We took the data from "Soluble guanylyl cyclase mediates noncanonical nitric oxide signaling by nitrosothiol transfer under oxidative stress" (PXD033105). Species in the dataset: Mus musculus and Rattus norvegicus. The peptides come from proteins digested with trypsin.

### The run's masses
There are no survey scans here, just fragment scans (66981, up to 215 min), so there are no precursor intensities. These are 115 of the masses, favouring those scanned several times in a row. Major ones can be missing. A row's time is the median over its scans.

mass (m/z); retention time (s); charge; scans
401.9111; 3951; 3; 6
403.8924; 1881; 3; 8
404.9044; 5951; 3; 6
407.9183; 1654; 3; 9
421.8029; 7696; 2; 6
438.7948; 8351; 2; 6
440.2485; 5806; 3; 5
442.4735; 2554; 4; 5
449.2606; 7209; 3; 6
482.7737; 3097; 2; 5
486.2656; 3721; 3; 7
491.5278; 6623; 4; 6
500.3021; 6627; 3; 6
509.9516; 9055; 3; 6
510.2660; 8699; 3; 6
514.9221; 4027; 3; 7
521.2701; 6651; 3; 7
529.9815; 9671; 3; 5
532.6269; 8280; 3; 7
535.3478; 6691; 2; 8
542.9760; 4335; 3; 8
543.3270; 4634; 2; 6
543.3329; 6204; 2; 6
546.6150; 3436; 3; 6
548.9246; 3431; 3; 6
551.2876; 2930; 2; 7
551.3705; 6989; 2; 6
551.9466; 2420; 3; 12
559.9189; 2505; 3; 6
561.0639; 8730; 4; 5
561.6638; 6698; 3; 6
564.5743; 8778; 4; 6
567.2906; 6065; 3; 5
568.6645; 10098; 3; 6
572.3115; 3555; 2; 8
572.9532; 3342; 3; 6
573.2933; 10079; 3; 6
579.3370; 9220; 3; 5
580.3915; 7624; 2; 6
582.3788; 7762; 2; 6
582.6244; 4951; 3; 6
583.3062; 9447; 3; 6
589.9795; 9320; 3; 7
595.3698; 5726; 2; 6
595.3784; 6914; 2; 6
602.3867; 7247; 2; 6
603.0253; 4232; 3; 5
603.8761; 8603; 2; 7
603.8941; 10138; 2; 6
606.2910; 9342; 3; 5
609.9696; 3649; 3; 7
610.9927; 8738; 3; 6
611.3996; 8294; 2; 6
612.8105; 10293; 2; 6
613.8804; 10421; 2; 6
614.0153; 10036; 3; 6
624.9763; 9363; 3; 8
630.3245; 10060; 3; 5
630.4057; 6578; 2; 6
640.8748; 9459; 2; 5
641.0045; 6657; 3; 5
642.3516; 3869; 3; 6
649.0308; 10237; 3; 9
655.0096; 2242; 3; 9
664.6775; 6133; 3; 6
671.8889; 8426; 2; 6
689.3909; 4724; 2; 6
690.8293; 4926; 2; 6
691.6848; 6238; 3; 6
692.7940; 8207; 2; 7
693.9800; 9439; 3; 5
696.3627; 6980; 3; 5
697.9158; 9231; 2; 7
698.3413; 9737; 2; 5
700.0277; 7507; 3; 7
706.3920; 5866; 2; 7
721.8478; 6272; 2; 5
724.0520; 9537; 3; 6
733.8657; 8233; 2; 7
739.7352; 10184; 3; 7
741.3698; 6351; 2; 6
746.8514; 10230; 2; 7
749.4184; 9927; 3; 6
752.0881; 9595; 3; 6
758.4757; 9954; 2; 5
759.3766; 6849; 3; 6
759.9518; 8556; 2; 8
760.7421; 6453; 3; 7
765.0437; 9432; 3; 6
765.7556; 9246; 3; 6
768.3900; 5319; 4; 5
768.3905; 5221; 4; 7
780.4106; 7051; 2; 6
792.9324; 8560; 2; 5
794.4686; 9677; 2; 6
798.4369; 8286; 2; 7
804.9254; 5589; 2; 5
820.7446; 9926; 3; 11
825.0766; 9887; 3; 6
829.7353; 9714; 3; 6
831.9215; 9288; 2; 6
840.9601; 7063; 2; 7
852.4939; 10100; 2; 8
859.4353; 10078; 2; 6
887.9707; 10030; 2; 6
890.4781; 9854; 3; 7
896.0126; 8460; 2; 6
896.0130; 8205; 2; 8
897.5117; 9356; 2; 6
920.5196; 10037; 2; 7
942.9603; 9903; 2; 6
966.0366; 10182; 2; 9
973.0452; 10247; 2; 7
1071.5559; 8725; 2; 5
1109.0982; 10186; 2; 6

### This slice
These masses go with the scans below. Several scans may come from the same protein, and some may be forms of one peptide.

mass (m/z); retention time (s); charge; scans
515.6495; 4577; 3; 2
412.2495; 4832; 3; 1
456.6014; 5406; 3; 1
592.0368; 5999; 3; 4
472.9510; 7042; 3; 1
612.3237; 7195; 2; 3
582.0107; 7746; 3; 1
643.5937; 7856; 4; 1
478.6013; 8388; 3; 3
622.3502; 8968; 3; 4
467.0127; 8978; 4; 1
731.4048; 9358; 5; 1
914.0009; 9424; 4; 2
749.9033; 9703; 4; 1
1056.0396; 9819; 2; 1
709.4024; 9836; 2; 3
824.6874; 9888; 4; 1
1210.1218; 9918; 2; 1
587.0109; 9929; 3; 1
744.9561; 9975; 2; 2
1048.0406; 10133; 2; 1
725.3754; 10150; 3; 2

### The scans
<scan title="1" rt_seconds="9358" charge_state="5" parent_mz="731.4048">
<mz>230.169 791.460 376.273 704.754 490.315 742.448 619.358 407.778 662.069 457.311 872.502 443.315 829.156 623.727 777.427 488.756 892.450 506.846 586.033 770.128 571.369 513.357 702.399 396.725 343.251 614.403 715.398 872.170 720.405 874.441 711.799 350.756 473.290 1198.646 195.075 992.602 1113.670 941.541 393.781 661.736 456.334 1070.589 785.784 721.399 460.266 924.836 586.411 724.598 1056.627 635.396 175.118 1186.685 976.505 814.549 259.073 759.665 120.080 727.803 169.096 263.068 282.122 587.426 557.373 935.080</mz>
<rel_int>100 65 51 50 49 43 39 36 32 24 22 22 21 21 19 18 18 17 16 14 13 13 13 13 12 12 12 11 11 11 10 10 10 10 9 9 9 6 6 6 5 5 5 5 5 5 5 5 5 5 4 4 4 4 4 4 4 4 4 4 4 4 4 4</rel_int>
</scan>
Candidate sequences: {"[TMT6plex]-K[TMT6plex]LNVVEQEK[TMT6plex]IDQLM[Oxidation]IEM[Oxidation]DGTENK[TMT6plex]": "99%"}
From: Alpha-enolase (Eno1, P04764, Rattus norvegicus)
Peak assignments:
m/z 376.273: y1
m/z 490.315: y2
m/z 619.358: y3
m/z 720.405: y4
m/z 777.427: y5
m/z 892.450: y6
m/z 587.426: b1
m/z 350.756: b2++
m/z 814.549: b3
m/z 407.778: b3++
m/z 457.311: b4++
m/z 506.846: b5++
m/z 571.369: b6++
m/z 635.396: b7++
m/z 586.033: b9+++
m/z 935.080: b10++
m/z 623.727: b10+++
m/z 992.602: b11++
m/z 662.069: b11+++
m/z 1056.627: b12++
m/z 704.754: b12+++
m/z 742.448: b13+++
m/z 1186.685: b14++
m/z 791.460: b14+++
m/z 829.156: b15+++
m/z 872.170: b16+++
m/z 473.290: y2-NH3
m/z 702.399: y4-H2O
m/z 874.441: y6-H2O
m/z 727.803: precursor-H2O^5
m/z 263.068: int M[Oxidation]D
m/z 230.169: whole tag
m/z 872.502: b16+++ 13C

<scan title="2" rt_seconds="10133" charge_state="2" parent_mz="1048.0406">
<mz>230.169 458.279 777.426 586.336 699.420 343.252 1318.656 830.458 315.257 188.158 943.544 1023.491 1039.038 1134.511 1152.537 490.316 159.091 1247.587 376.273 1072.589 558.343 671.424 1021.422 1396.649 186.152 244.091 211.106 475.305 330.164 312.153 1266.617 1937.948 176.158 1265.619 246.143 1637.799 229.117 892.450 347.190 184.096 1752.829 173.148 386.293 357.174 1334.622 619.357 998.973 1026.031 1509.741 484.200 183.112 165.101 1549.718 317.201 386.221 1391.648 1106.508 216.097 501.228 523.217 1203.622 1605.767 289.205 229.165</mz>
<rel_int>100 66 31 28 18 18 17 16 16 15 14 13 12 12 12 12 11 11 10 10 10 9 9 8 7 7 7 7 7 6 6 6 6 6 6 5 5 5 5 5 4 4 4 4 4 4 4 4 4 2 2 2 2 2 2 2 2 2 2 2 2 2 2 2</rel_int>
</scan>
Compared with scan 1, the neutral mass is about 1557.92 Da lighter. Recurring here: scan 1's y1, y2, y3, y5 and y6.
Candidate sequences: {"[TMT6plex]-IDQLMIEMDGTENK[TMT6plex]": "99%"}
From: Alpha-enolase (Eno1, P04764, Rattus norvegicus)
Peak assignments:
m/z 376.273: y1
m/z 490.316: y2
m/z 619.357: y3
m/z 777.426: y5
m/z 892.450: y6
m/z 1023.491: y7
m/z 1152.537: y8
m/z 1265.619: y9
m/z 1396.649: y10
m/z 1509.741: y11
m/z 1637.799: y12
m/z 1752.829: y13
m/z 343.252: b1
m/z 458.279: b2
m/z 586.336: b3
m/z 699.420: b4
m/z 830.458: b5
m/z 943.544: b6
m/z 1072.589: b7
m/z 1203.622: b8
m/z 1318.656: b9
m/z 1605.767: b12
m/z 315.257: a1
m/z 558.343: a3
m/z 671.424: a4
m/z 1039.038: precursor-H2O++
m/z 216.097: int DQ-CO
m/z 244.091: int DQ
m/z 357.174: int DQL
m/z 230.169: whole tag
m/z 1266.617: y9 13C

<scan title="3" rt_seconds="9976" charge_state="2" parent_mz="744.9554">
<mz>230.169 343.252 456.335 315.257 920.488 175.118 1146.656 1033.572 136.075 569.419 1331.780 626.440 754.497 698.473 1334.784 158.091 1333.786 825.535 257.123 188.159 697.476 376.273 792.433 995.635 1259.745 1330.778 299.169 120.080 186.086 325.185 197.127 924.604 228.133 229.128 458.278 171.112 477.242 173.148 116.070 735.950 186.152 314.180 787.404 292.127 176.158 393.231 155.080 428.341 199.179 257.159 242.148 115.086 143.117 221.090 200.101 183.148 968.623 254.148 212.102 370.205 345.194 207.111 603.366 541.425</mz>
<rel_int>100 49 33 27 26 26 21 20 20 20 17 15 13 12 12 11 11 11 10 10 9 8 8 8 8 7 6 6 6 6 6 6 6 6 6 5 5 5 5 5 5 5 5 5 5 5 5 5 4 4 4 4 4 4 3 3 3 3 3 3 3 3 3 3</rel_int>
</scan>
Candidate sequences: {"[TMT6plex]-LLLGAGAVAYGVR": "99%"}
From: Prohibitin-2 (Phb2, Q5XIH7, Rattus norvegicus)
Peak assignments:
m/z 175.118: y1
m/z 792.433: y8
m/z 920.488: y10
m/z 1033.572: y11
m/z 1146.656: y12
m/z 343.252: b1
m/z 456.335: b2
m/z 569.419: b3
m/z 626.440: b4
m/z 697.476: b5
m/z 754.497: b6
m/z 825.535: b7
m/z 924.604: b8
m/z 995.635: b9
m/z 158.091: y1-NH3
m/z 257.159: y2-NH3
m/z 314.180: y3-NH3
m/z 477.242: y4-NH3
m/z 315.257: a1
m/z 428.341: a2
m/z 541.425: a3
m/z 735.950: precursor-H2O++
m/z 143.117: int LG-CO
m/z 171.112: int LG
m/z 186.086: int GAG
m/z 200.101: int AGA
m/z 221.090: int YG
m/z 228.133: int GAV
m/z 242.148: int LGA
m/z 257.123: int GAGA
m/z 292.127: int AYG
m/z 299.169: int LGAG
m/z 136.075: imm. Y
m/z 230.169: whole tag

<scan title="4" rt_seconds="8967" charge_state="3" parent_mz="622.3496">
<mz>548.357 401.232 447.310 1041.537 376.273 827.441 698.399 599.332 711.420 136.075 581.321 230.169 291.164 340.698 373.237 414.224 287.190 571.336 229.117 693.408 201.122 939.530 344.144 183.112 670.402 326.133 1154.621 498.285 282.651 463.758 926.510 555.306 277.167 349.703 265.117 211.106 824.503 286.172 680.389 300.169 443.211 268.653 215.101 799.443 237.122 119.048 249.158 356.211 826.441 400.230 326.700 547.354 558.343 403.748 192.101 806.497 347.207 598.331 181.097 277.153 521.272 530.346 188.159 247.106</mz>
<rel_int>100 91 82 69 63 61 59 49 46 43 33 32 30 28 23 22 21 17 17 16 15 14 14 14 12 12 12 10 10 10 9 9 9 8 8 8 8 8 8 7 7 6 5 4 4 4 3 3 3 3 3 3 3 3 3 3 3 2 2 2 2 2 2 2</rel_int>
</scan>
Candidate sequences: {"[TMT6plex]-GNPTVEVDLYTAK[TMT6plex]": "99%"}
From: Alpha-enolase (Eno1, P04764, Rattus norvegicus) (or a close relative)
Peak assignments:
m/z 376.273: y1
m/z 447.310: y2
m/z 548.357: y3
m/z 711.420: y4
m/z 356.211: y4++
m/z 824.503: y5
m/z 939.530: y6
m/z 287.190: b1
m/z 401.232: b2
m/z 498.285: b3
m/z 599.332: b4
m/z 698.399: b5
m/z 827.441: b6
m/z 926.510: b7
m/z 1041.537: b8
m/z 1154.621: b9
m/z 530.346: y3-H2O
m/z 693.408: y4-H2O
m/z 347.207: y4-H2O++
m/z 806.497: y5-H2O
m/z 403.748: y5-H2O++
m/z 581.321: b4-H2O
m/z 680.389: b5-H2O
m/z 373.237: a2
m/z 571.336: a4
m/z 670.402: a5
m/z 799.443: a6
m/z 183.112: int TV-H2O
m/z 201.122: int TV
m/z 211.106: int VE-H2O
m/z 215.101: int VD
m/z 229.117: int VE
m/z 237.122: int YT-CO
m/z 247.106: int YT-H2O
m/z 249.158: int LY-CO
m/z 265.117: int YT
m/z 277.153: int LY
m/z 326.133: int EVD-H2O
m/z 344.144: int EVD
m/z 443.211: int VEVD
m/z 136.075: imm. Y
m/z 230.169: whole tag

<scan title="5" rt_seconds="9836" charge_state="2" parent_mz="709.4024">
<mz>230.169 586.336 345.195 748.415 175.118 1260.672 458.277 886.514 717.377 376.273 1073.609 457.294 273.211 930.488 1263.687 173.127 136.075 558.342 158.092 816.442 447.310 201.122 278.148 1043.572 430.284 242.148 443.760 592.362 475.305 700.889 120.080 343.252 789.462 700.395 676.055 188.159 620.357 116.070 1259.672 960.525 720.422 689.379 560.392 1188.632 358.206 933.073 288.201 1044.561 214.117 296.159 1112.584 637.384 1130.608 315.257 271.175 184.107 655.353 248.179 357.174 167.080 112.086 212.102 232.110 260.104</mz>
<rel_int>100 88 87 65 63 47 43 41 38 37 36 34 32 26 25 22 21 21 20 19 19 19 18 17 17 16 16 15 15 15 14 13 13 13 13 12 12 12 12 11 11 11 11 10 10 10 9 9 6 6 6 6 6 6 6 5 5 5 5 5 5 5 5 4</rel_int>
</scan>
Candidate sequences: {"[TMT6plex]-DLQMVNISLR": "99%"}
From: Prohibitin-2 (Phb2, Q5XIH7, Rattus norvegicus)
Peak assignments:
m/z 175.118: y1
m/z 288.201: y2
m/z 960.525: y8
m/z 1073.609: y9
m/z 345.195: b1
m/z 458.277: b2
m/z 586.336: b3
m/z 717.377: b4
m/z 816.442: b5
m/z 930.488: b6
m/z 1043.572: b7
m/z 1130.608: b8
m/z 158.092: y1-NH3
m/z 271.175: y2-NH3
m/z 358.206: y3-NH3
m/z 1112.584: b8-H2O
m/z 430.284: a2
m/z 558.342: a3
m/z 689.379: a4
m/z 700.395: precursor-H2O++
m/z 700.889: precursor-NH3++
m/z 173.127: int IS-CO
m/z 201.122: int IS
m/z 214.117: int VN
m/z 232.110: int QM-CO
m/z 242.148: int LQ
m/z 260.104: int QM
m/z 112.086: imm. R-NH3
m/z 230.169: whole tag

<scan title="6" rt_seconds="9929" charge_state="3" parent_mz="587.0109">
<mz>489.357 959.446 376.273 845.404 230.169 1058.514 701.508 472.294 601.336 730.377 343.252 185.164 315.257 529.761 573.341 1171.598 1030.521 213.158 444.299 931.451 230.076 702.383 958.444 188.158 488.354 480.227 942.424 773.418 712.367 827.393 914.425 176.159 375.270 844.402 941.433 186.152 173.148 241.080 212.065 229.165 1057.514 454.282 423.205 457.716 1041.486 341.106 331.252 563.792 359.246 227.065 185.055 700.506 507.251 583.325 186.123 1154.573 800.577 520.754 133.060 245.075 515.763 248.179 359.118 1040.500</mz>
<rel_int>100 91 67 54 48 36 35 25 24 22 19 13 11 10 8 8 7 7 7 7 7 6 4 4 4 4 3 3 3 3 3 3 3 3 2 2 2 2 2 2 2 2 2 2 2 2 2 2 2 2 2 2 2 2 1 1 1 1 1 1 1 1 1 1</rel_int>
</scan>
Candidate sequences: unknown

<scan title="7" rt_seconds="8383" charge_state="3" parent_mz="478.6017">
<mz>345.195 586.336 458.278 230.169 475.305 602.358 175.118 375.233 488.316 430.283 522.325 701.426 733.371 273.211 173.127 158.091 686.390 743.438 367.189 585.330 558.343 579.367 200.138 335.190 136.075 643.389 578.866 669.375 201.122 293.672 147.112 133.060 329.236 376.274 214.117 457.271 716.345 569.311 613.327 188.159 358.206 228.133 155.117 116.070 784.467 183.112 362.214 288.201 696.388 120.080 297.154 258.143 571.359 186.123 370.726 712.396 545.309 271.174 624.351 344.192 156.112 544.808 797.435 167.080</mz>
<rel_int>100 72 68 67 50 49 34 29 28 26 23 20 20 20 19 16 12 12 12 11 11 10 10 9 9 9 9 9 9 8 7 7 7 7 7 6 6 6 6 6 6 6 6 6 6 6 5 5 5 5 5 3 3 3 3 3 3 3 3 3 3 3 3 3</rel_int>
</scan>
Against scan 5, this peptide measures about 15.99 Da heavier. Shared peaks include scan 5's b1, b2, b3, y1 and y2. Moved by the same mass: that scan's b4 to 733.371.
Candidate sequences: {"[TMT6plex]-DLQM[Oxidation]VNISLR": "99%"}
From: Prohibitin-2 (Phb2, Q5XIH7, Rattus norvegicus)
Peak assignments:
m/z 175.118: y1
m/z 288.201: y2
m/z 375.233: y3
m/z 488.316: y4
m/z 602.358: y5
m/z 701.426: y6
m/z 545.309: y9++
m/z 345.195: b1
m/z 458.278: b2
m/z 586.336: b3
m/z 733.371: b4
m/z 158.091: y1-NH3
m/z 271.174: y2-NH3
m/z 358.206: y3-NH3
m/z 585.330: y5-NH3
m/z 784.467: y7-CH4SO
m/z 569.311: b3-NH3
m/z 669.375: b4-CH4SO
m/z 716.345: b4-NH3
m/z 430.283: a2
m/z 558.343: a3
m/z 457.271: precursor-CH4SO+++
m/z 173.127: int IS-CO
m/z 183.112: int IS-H2O
m/z 186.123: int VN-CO
m/z 200.138: int NI-CO
m/z 201.122: int IS
m/z 214.117: int VN
m/z 228.133: int NI
m/z 230.169: whole tag

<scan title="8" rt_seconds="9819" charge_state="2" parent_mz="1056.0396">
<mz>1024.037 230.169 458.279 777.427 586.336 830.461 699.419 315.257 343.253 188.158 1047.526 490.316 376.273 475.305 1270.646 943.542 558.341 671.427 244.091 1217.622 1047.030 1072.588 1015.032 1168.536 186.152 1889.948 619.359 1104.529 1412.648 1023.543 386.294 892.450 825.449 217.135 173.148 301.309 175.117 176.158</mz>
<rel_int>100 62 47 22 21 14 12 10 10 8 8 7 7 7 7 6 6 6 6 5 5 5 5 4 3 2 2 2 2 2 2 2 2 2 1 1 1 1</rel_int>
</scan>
Against scan 2, the neutral mass is about 16.00 Da heavier. Shared peaks include that scan's b5, b6, b7, y1, y2, y3, y5 and y6. Moved by the same mass: that scan's y8 to 1168.536, y10 to 1412.648.
Candidate sequences: {"[TMT6plex]-IDQLMIEM[Oxidation]DGTENK[TMT6plex]": "99%"}
From: Alpha-enolase (Eno1, P04764, Rattus norvegicus)
Peak assignments:
m/z 376.273: y1
m/z 490.316: y2
m/z 619.359: y3
m/z 777.427: y5
m/z 892.450: y6
m/z 1168.536: y8
m/z 1412.648: y10
m/z 343.253: b1
m/z 458.279: b2
m/z 586.336: b3
m/z 699.419: b4
m/z 830.461: b5
m/z 943.542: b6
m/z 1072.588: b7
m/z 1104.529: y8-CH4SO
m/z 1217.622: y9-CH4SO
m/z 1270.646: b9-CH4SO
m/z 315.257: a1
m/z 558.341: a3
m/z 671.427: a4
m/z 1024.037: precursor-CH4SO++
m/z 1047.030: precursor-H2O++
m/z 1047.526: precursor-NH3++
m/z 244.091: int DQ
m/z 230.169: whole tag

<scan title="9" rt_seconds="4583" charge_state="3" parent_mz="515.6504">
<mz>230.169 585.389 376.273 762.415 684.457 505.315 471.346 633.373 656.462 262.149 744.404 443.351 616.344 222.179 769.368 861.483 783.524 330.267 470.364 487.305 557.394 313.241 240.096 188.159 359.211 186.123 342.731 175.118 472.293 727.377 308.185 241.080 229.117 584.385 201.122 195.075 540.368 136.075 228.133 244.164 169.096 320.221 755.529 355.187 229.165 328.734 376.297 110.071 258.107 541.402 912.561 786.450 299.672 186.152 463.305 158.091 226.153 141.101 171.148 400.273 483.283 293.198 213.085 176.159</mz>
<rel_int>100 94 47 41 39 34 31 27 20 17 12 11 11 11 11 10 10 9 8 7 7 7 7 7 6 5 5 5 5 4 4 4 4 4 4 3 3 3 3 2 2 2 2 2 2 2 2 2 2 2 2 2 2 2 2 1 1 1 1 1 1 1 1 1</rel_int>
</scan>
Candidate sequences: {"K[TMT6plex]LNVVEQEK[TMT6plex]": "95%"}
From: Alpha-enolase (Eno1, P04764, Rattus norvegicus)
Peak assignments:
m/z 376.273: y1
m/z 505.315: y2
m/z 633.373: y3
m/z 762.415: y4
m/z 861.483: y5
m/z 471.346: b2
m/z 585.389: b3
m/z 293.198: b3++
m/z 684.457: b4
m/z 342.731: b4++
m/z 783.524: b5
m/z 912.561: b6
m/z 487.305: y2-H2O
m/z 616.344: y3-NH3
m/z 308.185: y3-H2O++
m/z 744.404: y4-H2O
m/z 330.267: a1
m/z 443.351: a2
m/z 557.394: a3
m/z 656.462: a4
m/z 755.529: a5
m/z 201.122: int VE-CO
m/z 228.133: int LN
m/z 229.117: int VE
m/z 240.096: int EQ-H2O
m/z 258.107: int EQ
m/z 230.169: whole tag

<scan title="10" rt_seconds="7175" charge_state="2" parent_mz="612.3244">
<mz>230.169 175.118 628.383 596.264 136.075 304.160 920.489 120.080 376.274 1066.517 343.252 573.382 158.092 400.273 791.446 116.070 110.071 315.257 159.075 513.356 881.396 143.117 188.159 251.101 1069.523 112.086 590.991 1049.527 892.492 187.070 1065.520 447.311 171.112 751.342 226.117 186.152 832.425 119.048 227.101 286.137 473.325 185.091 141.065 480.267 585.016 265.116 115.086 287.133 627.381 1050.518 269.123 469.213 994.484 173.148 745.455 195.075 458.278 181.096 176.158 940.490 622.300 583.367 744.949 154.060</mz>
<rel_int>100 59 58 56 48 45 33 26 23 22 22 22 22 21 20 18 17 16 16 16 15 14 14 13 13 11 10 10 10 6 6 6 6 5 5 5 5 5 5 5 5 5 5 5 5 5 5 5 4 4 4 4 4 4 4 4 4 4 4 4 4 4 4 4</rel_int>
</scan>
Candidate sequences: {"[TMT6plex]-LGLDYEER": "99%"}
From: Prohibitin-2 (Phb2, Q5XIH7, Rattus norvegicus)
Peak assignments:
m/z 175.118: y1
m/z 304.160: y2
m/z 596.264: y4
m/z 881.396: y7
m/z 343.252: b1
m/z 400.273: b2
m/z 513.356: b3
m/z 628.383: b4
m/z 791.446: b5
m/z 920.489: b6
m/z 1049.527: b7
m/z 158.092: y1-NH3
m/z 287.133: y2-NH3
m/z 315.257: a1
m/z 892.492: a6
m/z 143.117: int GL-CO
m/z 171.112: int GL
m/z 286.137: int GLD
m/z 112.086: imm. R-NH3
m/z 136.075: imm. Y
m/z 230.169: whole tag

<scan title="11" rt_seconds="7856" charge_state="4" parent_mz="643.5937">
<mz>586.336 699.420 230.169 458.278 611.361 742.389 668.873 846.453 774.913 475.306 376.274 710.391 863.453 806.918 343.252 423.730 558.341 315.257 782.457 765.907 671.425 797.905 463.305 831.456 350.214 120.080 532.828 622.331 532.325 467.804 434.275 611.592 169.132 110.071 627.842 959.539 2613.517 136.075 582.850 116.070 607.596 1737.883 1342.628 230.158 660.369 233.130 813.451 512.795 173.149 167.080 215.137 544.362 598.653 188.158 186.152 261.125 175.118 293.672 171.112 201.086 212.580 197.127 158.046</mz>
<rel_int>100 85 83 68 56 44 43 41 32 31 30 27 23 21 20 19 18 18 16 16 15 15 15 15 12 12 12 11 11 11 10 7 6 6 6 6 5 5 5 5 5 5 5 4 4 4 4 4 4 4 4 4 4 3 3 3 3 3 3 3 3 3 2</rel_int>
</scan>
Relative to scan 8, this peptide measures about 460.28 Da heavier. Shared peaks include that scan's b1, b2, b3, b4 and y1.
Candidate sequences: {"[TMT6plex]-IDQLM[Oxidation]IEM[Oxidation]DGTENK[TMT6plex]SK[TMT6plex]": "99%"}
From: Alpha-enolase (Eno1, P04764, Rattus norvegicus)
Peak assignments:
m/z 376.274: y1
m/z 463.305: y2
m/z 467.804: y4++
m/z 532.325: y5++
m/z 582.850: y6++
m/z 611.361: y7++
m/z 668.873: y8++
m/z 742.389: y9++
m/z 806.918: y10++
m/z 863.453: y11++
m/z 343.252: b1
m/z 458.278: b2
m/z 586.336: b3
m/z 699.420: b4
m/z 846.453: b5
m/z 959.539: b6
m/z 710.391: y9-CH4SO++
m/z 774.913: y10-CH4SO++
m/z 797.905: y10-H2O++
m/z 831.456: y11-CH4SO++
m/z 782.457: b5-CH4SO
m/z 315.257: a1
m/z 558.341: a3
m/z 671.425: a4
m/z 233.130: int LM[Oxidation]-CO
m/z 261.125: int LM[Oxidation]
m/z 230.169: whole tag
m/z 532.828: y5++ 13C

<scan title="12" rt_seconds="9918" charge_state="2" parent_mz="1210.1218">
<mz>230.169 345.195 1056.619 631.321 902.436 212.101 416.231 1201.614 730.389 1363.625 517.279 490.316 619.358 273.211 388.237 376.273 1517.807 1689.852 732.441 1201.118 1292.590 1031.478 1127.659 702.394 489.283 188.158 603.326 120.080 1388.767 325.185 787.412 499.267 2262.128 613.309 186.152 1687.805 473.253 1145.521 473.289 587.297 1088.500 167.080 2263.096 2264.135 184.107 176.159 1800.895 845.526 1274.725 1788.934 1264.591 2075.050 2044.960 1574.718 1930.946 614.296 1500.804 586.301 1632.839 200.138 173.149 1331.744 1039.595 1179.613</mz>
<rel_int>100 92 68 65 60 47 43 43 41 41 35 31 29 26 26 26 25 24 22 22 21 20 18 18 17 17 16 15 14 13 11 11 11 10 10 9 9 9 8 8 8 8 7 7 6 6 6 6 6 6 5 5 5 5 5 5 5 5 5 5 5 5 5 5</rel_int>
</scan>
Candidate sequences: {"[TMT6plex]-DATNVGDEGGFAPNILENK[TMT6plex]": "99%"}
From: Alpha-enolase (Eno1, P04764, Rattus norvegicus)
Peak assignments:
m/z 376.273: y1
m/z 490.316: y2
m/z 619.358: y3
m/z 732.441: y4
m/z 845.526: y5
m/z 1056.619: y7
m/z 1127.659: y8
m/z 1274.725: y9
m/z 1331.744: y10
m/z 1388.767: y11
m/z 1517.807: y12
m/z 1632.839: y13
m/z 1689.852: y14
m/z 1788.934: y15
m/z 2075.050: y18
m/z 345.195: b1
m/z 416.231: b2
m/z 517.279: b3
m/z 631.321: b4
m/z 730.389: b5
m/z 787.412: b6
m/z 902.436: b7
m/z 1031.478: b8
m/z 1088.500: b9
m/z 1145.521: b10
m/z 1292.590: b11
m/z 1363.625: b12
m/z 1574.718: b14
m/z 1687.805: b15
m/z 1800.895: b16
m/z 473.289: y2-NH3
m/z 1039.595: y7-NH3
m/z 499.267: b3-H2O
m/z 613.309: b4-H2O
m/z 614.296: b4-NH3
m/z 388.237: a2
m/z 489.283: a3
m/z 603.326: a4
m/z 702.394: a5
m/z 1264.591: a11
m/z 1201.118: precursor-H2O++
m/z 1201.614: precursor-NH3++
m/z 184.107: int PN-CO
m/z 212.101: int PN
m/z 325.185: int PNI
m/z 120.080: imm. F
m/z 230.169: whole tag

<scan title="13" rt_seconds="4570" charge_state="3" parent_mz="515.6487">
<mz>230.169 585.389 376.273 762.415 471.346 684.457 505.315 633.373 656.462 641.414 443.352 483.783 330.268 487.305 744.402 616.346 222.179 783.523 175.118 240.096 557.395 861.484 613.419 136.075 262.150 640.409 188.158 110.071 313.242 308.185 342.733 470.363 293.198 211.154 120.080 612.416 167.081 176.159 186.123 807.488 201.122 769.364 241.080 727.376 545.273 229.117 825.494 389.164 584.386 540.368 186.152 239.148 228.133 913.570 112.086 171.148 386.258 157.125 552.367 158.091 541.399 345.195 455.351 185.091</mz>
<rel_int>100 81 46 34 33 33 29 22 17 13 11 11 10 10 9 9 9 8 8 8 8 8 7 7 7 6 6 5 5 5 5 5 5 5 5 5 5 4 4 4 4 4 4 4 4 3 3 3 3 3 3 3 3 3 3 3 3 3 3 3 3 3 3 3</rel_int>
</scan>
The same precursor as scan 9 and at about the same time. Shared peaks include that scan's b4, b4++, b5, y1, y2, y3, y4 and y5.
Candidate sequences: {"K[TMT6plex]LNVVEQEK[TMT6plex]": "95%"}
From: Alpha-enolase (Eno1, P04764, Rattus norvegicus)
Peak assignments:
m/z 376.273: y1
m/z 505.315: y2
m/z 633.373: y3
m/z 762.415: y4
m/z 861.484: y5
m/z 471.346: b2
m/z 585.389: b3
m/z 293.198: b3++
m/z 684.457: b4
m/z 342.733: b4++
m/z 783.523: b5
m/z 487.305: y2-H2O
m/z 616.346: y3-NH3
m/z 308.185: y3-H2O++
m/z 744.402: y4-H2O
m/z 330.268: a1
m/z 443.352: a2
m/z 557.395: a3
m/z 656.462: a4
m/z 201.122: int VE-CO
m/z 228.133: int LN
m/z 229.117: int VE
m/z 230.169: whole tag

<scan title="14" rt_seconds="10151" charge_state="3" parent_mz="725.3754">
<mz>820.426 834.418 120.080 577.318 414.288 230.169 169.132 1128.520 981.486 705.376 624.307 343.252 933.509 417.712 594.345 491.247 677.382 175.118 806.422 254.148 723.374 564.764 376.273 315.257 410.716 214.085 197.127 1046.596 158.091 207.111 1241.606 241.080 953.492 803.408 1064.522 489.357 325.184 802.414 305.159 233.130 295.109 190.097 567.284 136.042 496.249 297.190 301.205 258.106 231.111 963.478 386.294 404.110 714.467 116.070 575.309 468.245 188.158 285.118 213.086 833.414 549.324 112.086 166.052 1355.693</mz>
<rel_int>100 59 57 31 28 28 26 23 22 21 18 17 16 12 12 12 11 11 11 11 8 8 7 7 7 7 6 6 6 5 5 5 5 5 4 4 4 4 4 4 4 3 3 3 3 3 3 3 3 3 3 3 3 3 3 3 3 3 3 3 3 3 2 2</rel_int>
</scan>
Candidate sequences: {"[TMT6plex]-LAM[Dioxidation]QEFM[Oxidation]ILPVGASSFR": "90%"}
From: Alpha-enolase (Eno1, P04764, Rattus norvegicus)
Peak assignments:
m/z 175.118: y1
m/z 496.249: y4
m/z 567.284: y5
m/z 624.307: y6
m/z 723.374: y7
m/z 820.426: y8
m/z 410.716: y8++
m/z 933.509: y9
m/z 1046.596: y10
m/z 343.252: b1
m/z 414.288: b2
m/z 577.318: b3
m/z 705.376: b4
m/z 834.418: b5
m/z 981.486: b6
m/z 1128.520: b7
m/z 1241.606: b8
m/z 158.091: y1-NH3
m/z 305.159: y2-NH3
m/z 802.414: y8-H2O
m/z 803.408: y8-NH3
m/z 963.478: b6-H2O
m/z 1064.522: b7-CH4SO
m/z 315.257: a1
m/z 386.294: a2
m/z 549.324: a3
m/z 677.382: a4
m/z 806.422: a5
m/z 953.492: a6
m/z 169.132: int PV-CO
m/z 197.127: int PV
m/z 254.148: int PVG
m/z 258.106: int QE
m/z 295.109: int FM[Oxidation]
m/z 325.184: int PVGA
m/z 112.086: imm. R-NH3
m/z 120.080: imm. F
m/z 230.169: whole tag

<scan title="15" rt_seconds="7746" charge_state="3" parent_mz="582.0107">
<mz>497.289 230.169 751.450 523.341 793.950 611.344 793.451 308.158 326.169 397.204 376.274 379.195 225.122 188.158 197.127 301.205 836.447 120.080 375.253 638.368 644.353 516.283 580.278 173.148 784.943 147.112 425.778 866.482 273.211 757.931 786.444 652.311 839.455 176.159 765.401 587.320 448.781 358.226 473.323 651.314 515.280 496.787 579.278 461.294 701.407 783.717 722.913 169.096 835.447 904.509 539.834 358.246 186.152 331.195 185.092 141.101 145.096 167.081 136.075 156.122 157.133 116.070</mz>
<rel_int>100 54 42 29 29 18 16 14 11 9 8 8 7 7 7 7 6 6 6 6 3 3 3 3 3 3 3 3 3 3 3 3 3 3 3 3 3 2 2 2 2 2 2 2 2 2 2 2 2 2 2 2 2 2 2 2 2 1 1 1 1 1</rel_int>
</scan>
Candidate sequences: {"[TMT6plex]-AGK[TMT6plex]YDLDFK[TMT6plex]": "99%"}
From: Alpha-enolase (Eno1, P04764, Rattus norvegicus)
Peak assignments:
m/z 376.274: y1
m/z 523.341: y2
m/z 638.368: y3
m/z 751.450: y4
m/z 866.482: y5
m/z 515.280: y6++
m/z 301.205: b1
m/z 358.226: b2
m/z 358.246: b3++
m/z 497.289: b5++
m/z 611.344: b7++
m/z 273.211: a1
m/z 120.080: imm. F
m/z 136.075: imm. Y
m/z 230.169: whole tag

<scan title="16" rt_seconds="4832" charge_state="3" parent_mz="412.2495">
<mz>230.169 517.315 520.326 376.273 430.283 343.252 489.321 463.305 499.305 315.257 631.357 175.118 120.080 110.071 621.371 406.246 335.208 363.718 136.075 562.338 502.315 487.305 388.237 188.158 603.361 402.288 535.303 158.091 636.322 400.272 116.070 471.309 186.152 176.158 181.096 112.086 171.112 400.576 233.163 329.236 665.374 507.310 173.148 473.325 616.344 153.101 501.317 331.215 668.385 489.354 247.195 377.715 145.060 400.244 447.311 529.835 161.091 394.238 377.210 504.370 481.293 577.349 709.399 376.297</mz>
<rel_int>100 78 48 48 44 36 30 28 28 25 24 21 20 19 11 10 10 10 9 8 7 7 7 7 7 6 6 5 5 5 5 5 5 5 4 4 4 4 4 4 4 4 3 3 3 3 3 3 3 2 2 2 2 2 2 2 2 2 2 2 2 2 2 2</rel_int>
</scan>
Candidate sequences: {"[TMT6plex]-ISSPTGSK[TMT6plex]": "99%"}
From: Prohibitin-2 (Phb2, Q5XIH7, Rattus norvegicus)
Peak assignments:
m/z 376.273: y1
m/z 463.305: y2
m/z 520.326: y3
m/z 621.371: y4
m/z 343.252: b1
m/z 430.283: b2
m/z 517.315: b3
m/z 502.315: y3-H2O
m/z 603.361: y4-H2O
m/z 499.305: b3-H2O
m/z 315.257: a1
m/z 402.288: a2
m/z 489.321: a3
m/z 406.246: precursor-H2O+++
m/z 145.060: int GS
m/z 230.169: whole tag

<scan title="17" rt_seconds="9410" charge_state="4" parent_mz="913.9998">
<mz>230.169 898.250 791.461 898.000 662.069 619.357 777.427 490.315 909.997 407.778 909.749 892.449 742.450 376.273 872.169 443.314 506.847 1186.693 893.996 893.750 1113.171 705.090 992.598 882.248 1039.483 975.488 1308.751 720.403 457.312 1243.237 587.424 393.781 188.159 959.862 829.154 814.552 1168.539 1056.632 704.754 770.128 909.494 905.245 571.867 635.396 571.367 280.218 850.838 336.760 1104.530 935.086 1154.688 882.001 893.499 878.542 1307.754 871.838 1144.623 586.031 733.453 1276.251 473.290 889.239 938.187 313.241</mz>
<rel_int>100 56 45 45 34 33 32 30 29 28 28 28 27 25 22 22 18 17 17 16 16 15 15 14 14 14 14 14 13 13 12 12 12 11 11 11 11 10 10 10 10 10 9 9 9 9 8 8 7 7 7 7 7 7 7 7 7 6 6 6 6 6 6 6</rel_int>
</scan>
Same neutral mass as scan 1, in a different charge state. Shared peaks include scan 1's b15+++, b16+++, y1, y2, y3, y4, y5 and y6.
Candidate sequences: {"[TMT6plex]-K[TMT6plex]LNVVEQEK[TMT6plex]IDQLM[Oxidation]IEM[Oxidation]DGTENK[TMT6plex]": "99%"}
From: Alpha-enolase (Eno1, P04764, Rattus norvegicus)
Peak assignments:
m/z 376.273: y1
m/z 490.315: y2
m/z 619.357: y3
m/z 720.403: y4
m/z 777.427: y5
m/z 892.449: y6
m/z 1039.483: y7
m/z 1168.539: y8
m/z 587.424: b1
m/z 814.552: b3
m/z 407.778: b3++
m/z 457.312: b4++
m/z 506.847: b5++
m/z 571.367: b6++
m/z 635.396: b7++
m/z 878.542: b9++
m/z 586.031: b9+++
m/z 935.086: b10++
m/z 992.598: b11++
m/z 662.069: b11+++
m/z 1056.632: b12++
m/z 704.754: b12+++
m/z 1113.171: b13++
m/z 742.450: b13+++
m/z 1186.693: b14++
m/z 791.461: b14+++
m/z 1243.237: b15++
m/z 829.154: b15+++
m/z 1307.754: b16++
m/z 872.169: b16+++
m/z 473.290: y2-NH3
m/z 975.488: y7-CH4SO
m/z 1104.530: y8-CH4SO
m/z 898.000: precursor-CH4SO++++
m/z 909.494: precursor-H2O++++
m/z 909.749: precursor-NH3++++
m/z 230.169: whole tag
m/z 571.867: b6++ 13C
m/z 705.090: b12+++ 13C
m/z 898.250: precursor-CH4SO++++ 13C
m/z 909.997: precursor-NH3++++ 13C

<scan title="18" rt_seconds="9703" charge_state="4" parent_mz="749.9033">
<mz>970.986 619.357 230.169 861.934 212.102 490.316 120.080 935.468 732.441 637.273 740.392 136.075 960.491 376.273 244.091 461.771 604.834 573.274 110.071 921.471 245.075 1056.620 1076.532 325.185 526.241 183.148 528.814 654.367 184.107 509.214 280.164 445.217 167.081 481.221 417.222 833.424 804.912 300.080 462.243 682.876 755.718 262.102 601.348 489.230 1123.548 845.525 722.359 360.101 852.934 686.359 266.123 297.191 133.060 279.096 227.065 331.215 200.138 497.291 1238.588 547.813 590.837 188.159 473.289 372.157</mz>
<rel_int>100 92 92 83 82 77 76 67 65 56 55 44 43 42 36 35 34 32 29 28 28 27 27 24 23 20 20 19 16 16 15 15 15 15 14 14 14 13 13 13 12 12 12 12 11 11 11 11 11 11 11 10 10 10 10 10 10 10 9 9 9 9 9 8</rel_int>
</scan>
Relative to scan 12, the neutral mass is about 577.36 Da heavier. Shared peaks include that scan's y1, y2, y3, y4, y5 and y7.
Candidate sequences: {"[TMT6plex]-YGK[TMT6plex]DATNVGDEGGFAPNILENK[TMT6plex]": "99%"}
From: Alpha-enolase (Eno1, P04764, Rattus norvegicus)
Peak assignments:
m/z 376.273: y1
m/z 490.316: y2
m/z 619.357: y3
m/z 732.441: y4
m/z 845.525: y5
m/z 1056.620: y7
m/z 528.814: y7++
m/z 461.771: b4++
m/z 497.291: b5++
m/z 547.813: b6++
m/z 604.834: b7++
m/z 654.367: b8++
m/z 682.876: b9++
m/z 740.392: b10++
m/z 804.912: b11++
m/z 833.424: b12++
m/z 861.934: b13++
m/z 935.468: b14++
m/z 970.986: b15++
m/z 1076.532: b17++
m/z 473.289: y2-NH3
m/z 601.348: y3-H2O
m/z 852.934: b13-H2O++
m/z 184.107: int PN-CO
m/z 212.102: int PN
m/z 227.065: int DE-H2O
m/z 244.091: int EN
m/z 245.075: int DE
m/z 325.185: int PNI
m/z 120.080: imm. F
m/z 136.075: imm. Y
m/z 230.169: whole tag

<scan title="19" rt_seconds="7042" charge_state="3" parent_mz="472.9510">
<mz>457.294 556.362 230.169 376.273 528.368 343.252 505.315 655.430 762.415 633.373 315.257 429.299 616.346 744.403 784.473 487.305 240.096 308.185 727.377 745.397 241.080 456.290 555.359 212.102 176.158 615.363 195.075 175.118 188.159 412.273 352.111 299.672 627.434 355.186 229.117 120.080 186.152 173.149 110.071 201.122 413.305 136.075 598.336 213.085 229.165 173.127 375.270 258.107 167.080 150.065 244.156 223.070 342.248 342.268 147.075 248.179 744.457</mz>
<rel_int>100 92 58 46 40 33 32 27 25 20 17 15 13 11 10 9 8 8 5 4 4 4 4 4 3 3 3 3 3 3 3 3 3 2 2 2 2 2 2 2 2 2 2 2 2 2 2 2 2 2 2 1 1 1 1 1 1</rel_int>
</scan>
Against scan 13, the neutral mass is about 128.09 Da lighter. Shared peaks include scan 13's y1, y2, y3 and y4. Moved by the same mass: that scan's b2 to 343.252 (b1 here), b3 to 457.294 (b2 here), b4 to 556.362 (b3 here), b5 to 655.430 (b4 here).
Candidate sequences: {"[TMT6plex]-LNVVEQEK[TMT6plex]": "99%"}
From: Alpha-enolase (Eno1, P04764, Rattus norvegicus)
Peak assignments:
m/z 376.273: y1
m/z 505.315: y2
m/z 633.373: y3
m/z 762.415: y4
m/z 343.252: b1
m/z 457.294: b2
m/z 556.362: b3
m/z 655.430: b4
m/z 784.473: b5
m/z 487.305: y2-H2O
m/z 244.156: y2-H2O++
m/z 615.363: y3-H2O
m/z 616.346: y3-NH3
m/z 308.185: y3-H2O++
m/z 744.403: y4-H2O
m/z 315.257: a1
m/z 429.299: a2
m/z 528.368: a3
m/z 627.434: a4
m/z 201.122: int VE-CO
m/z 229.117: int VE
m/z 240.096: int EQ-H2O
m/z 258.107: int EQ
m/z 230.169: whole tag

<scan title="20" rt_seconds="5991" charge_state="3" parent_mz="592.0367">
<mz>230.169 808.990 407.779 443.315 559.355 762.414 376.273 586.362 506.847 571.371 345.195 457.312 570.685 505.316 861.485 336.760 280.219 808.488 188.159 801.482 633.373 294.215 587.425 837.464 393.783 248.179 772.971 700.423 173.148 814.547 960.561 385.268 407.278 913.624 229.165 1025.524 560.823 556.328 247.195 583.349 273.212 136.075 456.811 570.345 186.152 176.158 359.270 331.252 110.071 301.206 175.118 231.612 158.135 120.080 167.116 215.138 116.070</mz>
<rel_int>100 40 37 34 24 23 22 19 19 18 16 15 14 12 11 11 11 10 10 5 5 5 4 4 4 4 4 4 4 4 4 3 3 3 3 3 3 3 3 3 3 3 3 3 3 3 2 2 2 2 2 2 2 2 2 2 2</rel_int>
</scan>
Compared with scan 9, the neutral mass is about 229.16 Da heavier. Recurring here: that scan's y1, y2, y3, y4 and y5. Moved by the same mass, divided by the ion's charge: that scan's b3 to 814.547, b3++ to 407.779, b4 to 913.624, b4++ to 457.312.
Candidate sequences: {"[TMT6plex]-K[TMT6plex]LNVVEQEK[TMT6plex]": "99%"}
From: Alpha-enolase (Eno1, P04764, Rattus norvegicus)
Peak assignments:
m/z 376.273: y1
m/z 505.316: y2
m/z 633.373: y3
m/z 762.414: y4
m/z 861.485: y5
m/z 960.561: y6
m/z 587.425: b1
m/z 294.215: b1++
m/z 814.547: b3
m/z 407.779: b3++
m/z 913.624: b4
m/z 457.312: b4++
m/z 506.847: b5++
m/z 571.371: b6++
m/z 586.362: precursor-NH3+++
m/z 230.169: whole tag

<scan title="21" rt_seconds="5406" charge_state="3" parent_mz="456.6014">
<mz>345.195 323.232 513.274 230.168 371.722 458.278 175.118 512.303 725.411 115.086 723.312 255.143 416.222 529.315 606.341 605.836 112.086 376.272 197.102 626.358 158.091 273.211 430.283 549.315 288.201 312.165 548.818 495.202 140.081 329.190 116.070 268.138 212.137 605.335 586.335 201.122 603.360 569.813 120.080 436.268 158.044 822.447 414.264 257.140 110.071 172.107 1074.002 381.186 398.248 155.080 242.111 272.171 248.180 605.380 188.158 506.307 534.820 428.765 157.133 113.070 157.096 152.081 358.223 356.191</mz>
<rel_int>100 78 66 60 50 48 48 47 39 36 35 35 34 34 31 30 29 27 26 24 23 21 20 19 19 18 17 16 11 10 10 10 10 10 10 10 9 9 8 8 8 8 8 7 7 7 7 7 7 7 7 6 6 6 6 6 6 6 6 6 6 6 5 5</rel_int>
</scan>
Candidate sequences: {"[TMT6plex]-DLAGRLPSGPR": "99%"}
From: Prohibitin-2 (Phb2, Q5XIH7, Rattus norvegicus)
Peak assignments:
m/z 175.118: y1
m/z 272.171: y2
m/z 329.190: y3
m/z 416.222: y4
m/z 513.274: y5
m/z 257.140: y5++
m/z 626.358: y6
m/z 512.303: y10++
m/z 345.195: b1
m/z 458.278: b2
m/z 529.315: b3
m/z 586.335: b4
m/z 371.722: b5++
m/z 548.818: b9++
m/z 158.091: y1-NH3
m/z 255.143: y2-NH3
m/z 312.165: y3-NH3
m/z 822.447: y8-NH3
m/z 725.411: b5-NH3
m/z 430.283: a2
m/z 155.080: int GP
m/z 242.111: int PSG
m/z 398.248: int LAGR
m/z 112.086: imm. R-NH3
m/z 230.168: whole tag
m/z 549.315: b9++ 13C

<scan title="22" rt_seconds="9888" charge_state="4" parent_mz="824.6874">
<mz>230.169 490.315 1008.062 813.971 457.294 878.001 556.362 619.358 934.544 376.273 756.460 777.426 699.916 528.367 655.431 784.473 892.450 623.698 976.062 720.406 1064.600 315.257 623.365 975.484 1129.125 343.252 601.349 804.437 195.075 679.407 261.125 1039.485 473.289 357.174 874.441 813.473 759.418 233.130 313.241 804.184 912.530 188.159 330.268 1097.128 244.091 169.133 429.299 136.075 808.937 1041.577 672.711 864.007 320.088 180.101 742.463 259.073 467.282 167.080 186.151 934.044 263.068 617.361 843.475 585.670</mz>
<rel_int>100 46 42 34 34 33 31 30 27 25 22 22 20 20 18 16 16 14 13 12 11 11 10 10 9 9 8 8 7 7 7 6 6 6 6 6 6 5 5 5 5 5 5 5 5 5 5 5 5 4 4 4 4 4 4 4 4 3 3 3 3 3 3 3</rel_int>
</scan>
Against scan 17, the neutral mass is about 357.25 Da lighter. Shared peaks include that scan's y1, y2, y3, y4, y5, y6 and y7. Shifted by that mass, divided by the ion's charge: that scan's b3 to 457.294 (b2 here), b9++ to 699.916 (b8++ here), b10++ to 756.460 (b9++ here), b11++ to 813.971 (b10++ here), b12++ to 878.001 (b11++ here).
Candidate sequences: {"[TMT6plex]-LNVVEQEK[TMT6plex]IDQLM[Oxidation]IEM[Oxidation]DGTENK[TMT6plex]": "99%"}
From: Alpha-enolase (Eno1, P04764, Rattus norvegicus)
Peak assignments:
m/z 376.273: y1
m/z 490.315: y2
m/z 619.358: y3
m/z 720.406: y4
m/z 777.426: y5
m/z 892.450: y6
m/z 1039.485: y7
m/z 343.252: b1
m/z 457.294: b2
m/z 556.362: b3
m/z 655.431: b4
m/z 784.473: b5
m/z 912.530: b6
m/z 1041.577: b7
m/z 699.916: b8++
m/z 756.460: b9++
m/z 813.971: b10++
m/z 878.001: b11++
m/z 934.544: b12++
m/z 1008.062: b13++
m/z 1064.600: b14++
m/z 1129.125: b15++
m/z 473.289: y2-NH3
m/z 601.349: y3-H2O
m/z 759.418: y5-H2O
m/z 874.441: y6-H2O
m/z 975.484: y7-CH4SO
m/z 315.257: a1
m/z 429.299: a2
m/z 528.367: a3
m/z 233.130: int LM[Oxidation]-CO
m/z 244.091: int DQ
m/z 261.125: int LM[Oxidation]
m/z 263.068: int M[Oxidation]D
m/z 320.088: int M[Oxidation]DG
m/z 357.174: int VEQ
m/z 230.169: whole tag

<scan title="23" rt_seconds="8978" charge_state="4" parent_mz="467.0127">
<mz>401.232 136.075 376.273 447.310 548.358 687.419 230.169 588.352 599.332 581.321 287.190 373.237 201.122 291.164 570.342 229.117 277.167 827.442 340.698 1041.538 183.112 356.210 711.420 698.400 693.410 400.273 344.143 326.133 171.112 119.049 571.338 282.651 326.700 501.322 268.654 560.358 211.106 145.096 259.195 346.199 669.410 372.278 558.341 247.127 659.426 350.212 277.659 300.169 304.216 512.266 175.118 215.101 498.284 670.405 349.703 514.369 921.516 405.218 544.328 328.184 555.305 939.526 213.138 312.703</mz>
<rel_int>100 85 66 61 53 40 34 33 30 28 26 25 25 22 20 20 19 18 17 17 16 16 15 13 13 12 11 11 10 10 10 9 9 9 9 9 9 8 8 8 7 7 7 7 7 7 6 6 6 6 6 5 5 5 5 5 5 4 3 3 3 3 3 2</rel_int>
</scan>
The same neutral mass as scan 4, in a different charge state and at about the same time. Recurring here: scan 4's b6, b8, y1, y2, y3, y4, y4++ and y6.
Candidate sequences: {"[TMT6plex]-GNPTVEVDLYTAK[TMT6plex]": "99%"}
From: Alpha-enolase (Eno1, P04764, Rattus norvegicus) (or a close relative)
Peak assignments:
m/z 376.273: y1
m/z 447.310: y2
m/z 548.358: y3
m/z 711.420: y4
m/z 356.210: y4++
m/z 939.526: y6
m/z 287.190: b1
m/z 401.232: b2
m/z 498.284: b3
m/z 599.332: b4
m/z 698.400: b5
m/z 827.442: b6
m/z 1041.538: b8
m/z 693.410: y4-H2O
m/z 921.516: y6-H2O
m/z 581.321: b4-H2O
m/z 259.195: a1
m/z 373.237: a2
m/z 571.338: a4
m/z 670.405: a5
m/z 183.112: int TV-H2O
m/z 201.122: int TV
m/z 211.106: int VE-H2O
m/z 215.101: int VD
m/z 229.117: int VE
m/z 326.133: int EVD-H2O
m/z 328.184: int VEV
m/z 344.143: int EVD
m/z 136.075: imm. Y
m/z 230.169: whole tag

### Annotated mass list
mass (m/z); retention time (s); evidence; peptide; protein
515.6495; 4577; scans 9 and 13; K[TMT6plex]LNVVEQEK[TMT6plex]; Eno1
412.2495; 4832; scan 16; [TMT6plex]-ISSPTGSK[TMT6plex]; Phb2
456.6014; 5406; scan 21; [TMT6plex]-DLAGRLPSGPR; Phb2
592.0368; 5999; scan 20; [TMT6plex]-K[TMT6plex]LNVVEQEK[TMT6plex]; Eno1
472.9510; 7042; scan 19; [TMT6plex]-LNVVEQEK[TMT6plex]; Eno1
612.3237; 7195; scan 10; [TMT6plex]-LGLDYEER; Phb2
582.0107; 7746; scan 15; [TMT6plex]-AGK[TMT6plex]YDLDFK[TMT6plex]; Eno1
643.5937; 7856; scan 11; [TMT6plex]-IDQLM[Oxidation]IEM[Oxidation]DGTENK[TMT6plex]SK[TMT6plex]; Eno1
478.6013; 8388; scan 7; [TMT6plex]-DLQM[Oxidation]VNISLR; Phb2
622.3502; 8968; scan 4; [TMT6plex]-GNPTVEVDLYTAK[TMT6plex]; Eno1 (or a close relative)
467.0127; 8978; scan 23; [TMT6plex]-GNPTVEVDLYTAK[TMT6plex]; Eno1 (or a close relative)
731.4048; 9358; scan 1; [TMT6plex]-K[TMT6plex]LNVVEQEK[TMT6plex]IDQLM[Oxidation]IEM[Oxidation]DGTENK[TMT6plex]; Eno1
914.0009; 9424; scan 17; [TMT6plex]-K[TMT6plex]LNVVEQEK[TMT6plex]IDQLM[Oxidation]IEM[Oxidation]DGTENK[TMT6plex]; Eno1
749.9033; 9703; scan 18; [TMT6plex]-YGK[TMT6plex]DATNVGDEGGFAPNILENK[TMT6plex]; Eno1
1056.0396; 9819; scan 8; [TMT6plex]-IDQLMIEM[Oxidation]DGTENK[TMT6plex]; Eno1
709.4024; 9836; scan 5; [TMT6plex]-DLQMVNISLR; Phb2
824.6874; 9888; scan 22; [TMT6plex]-LNVVEQEK[TMT6plex]IDQLM[Oxidation]IEM[Oxidation]DGTENK[TMT6plex]; Eno1
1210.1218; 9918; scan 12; [TMT6plex]-DATNVGDEGGFAPNILENK[TMT6plex]; Eno1
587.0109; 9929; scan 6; unknown; -
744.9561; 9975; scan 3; [TMT6plex]-LLLGAGAVAYGVR; Phb2
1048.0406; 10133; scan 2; [TMT6plex]-IDQLMIEMDGTENK[TMT6plex]; Eno1
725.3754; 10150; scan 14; [TMT6plex]-LAM[Dioxidation]QEFM[Oxidation]ILPVGASSFR; Eno1

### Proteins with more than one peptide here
- Scans 1, 2, 4, 8, 9, 11, 12, 13, 14, 15, 17, 18, 19, 20, 22 and 23: 11 peptides of Alpha-enolase (Eno1, P04764, Rattus norvegicus). These scans cover residues 16-28, 81-105, 163-179, 200-221 and 254-262 of its 434 residues. 1 of the peptides could also come from a close relative.
- Scans 3, 5, 7, 10, 16 and 21: 5 peptides of Prohibitin-2 (Phb2, Q5XIH7, Rattus norvegicus). These scans cover residues 7-17, 25-37, 90-107 and 124-131 of its 299 residues.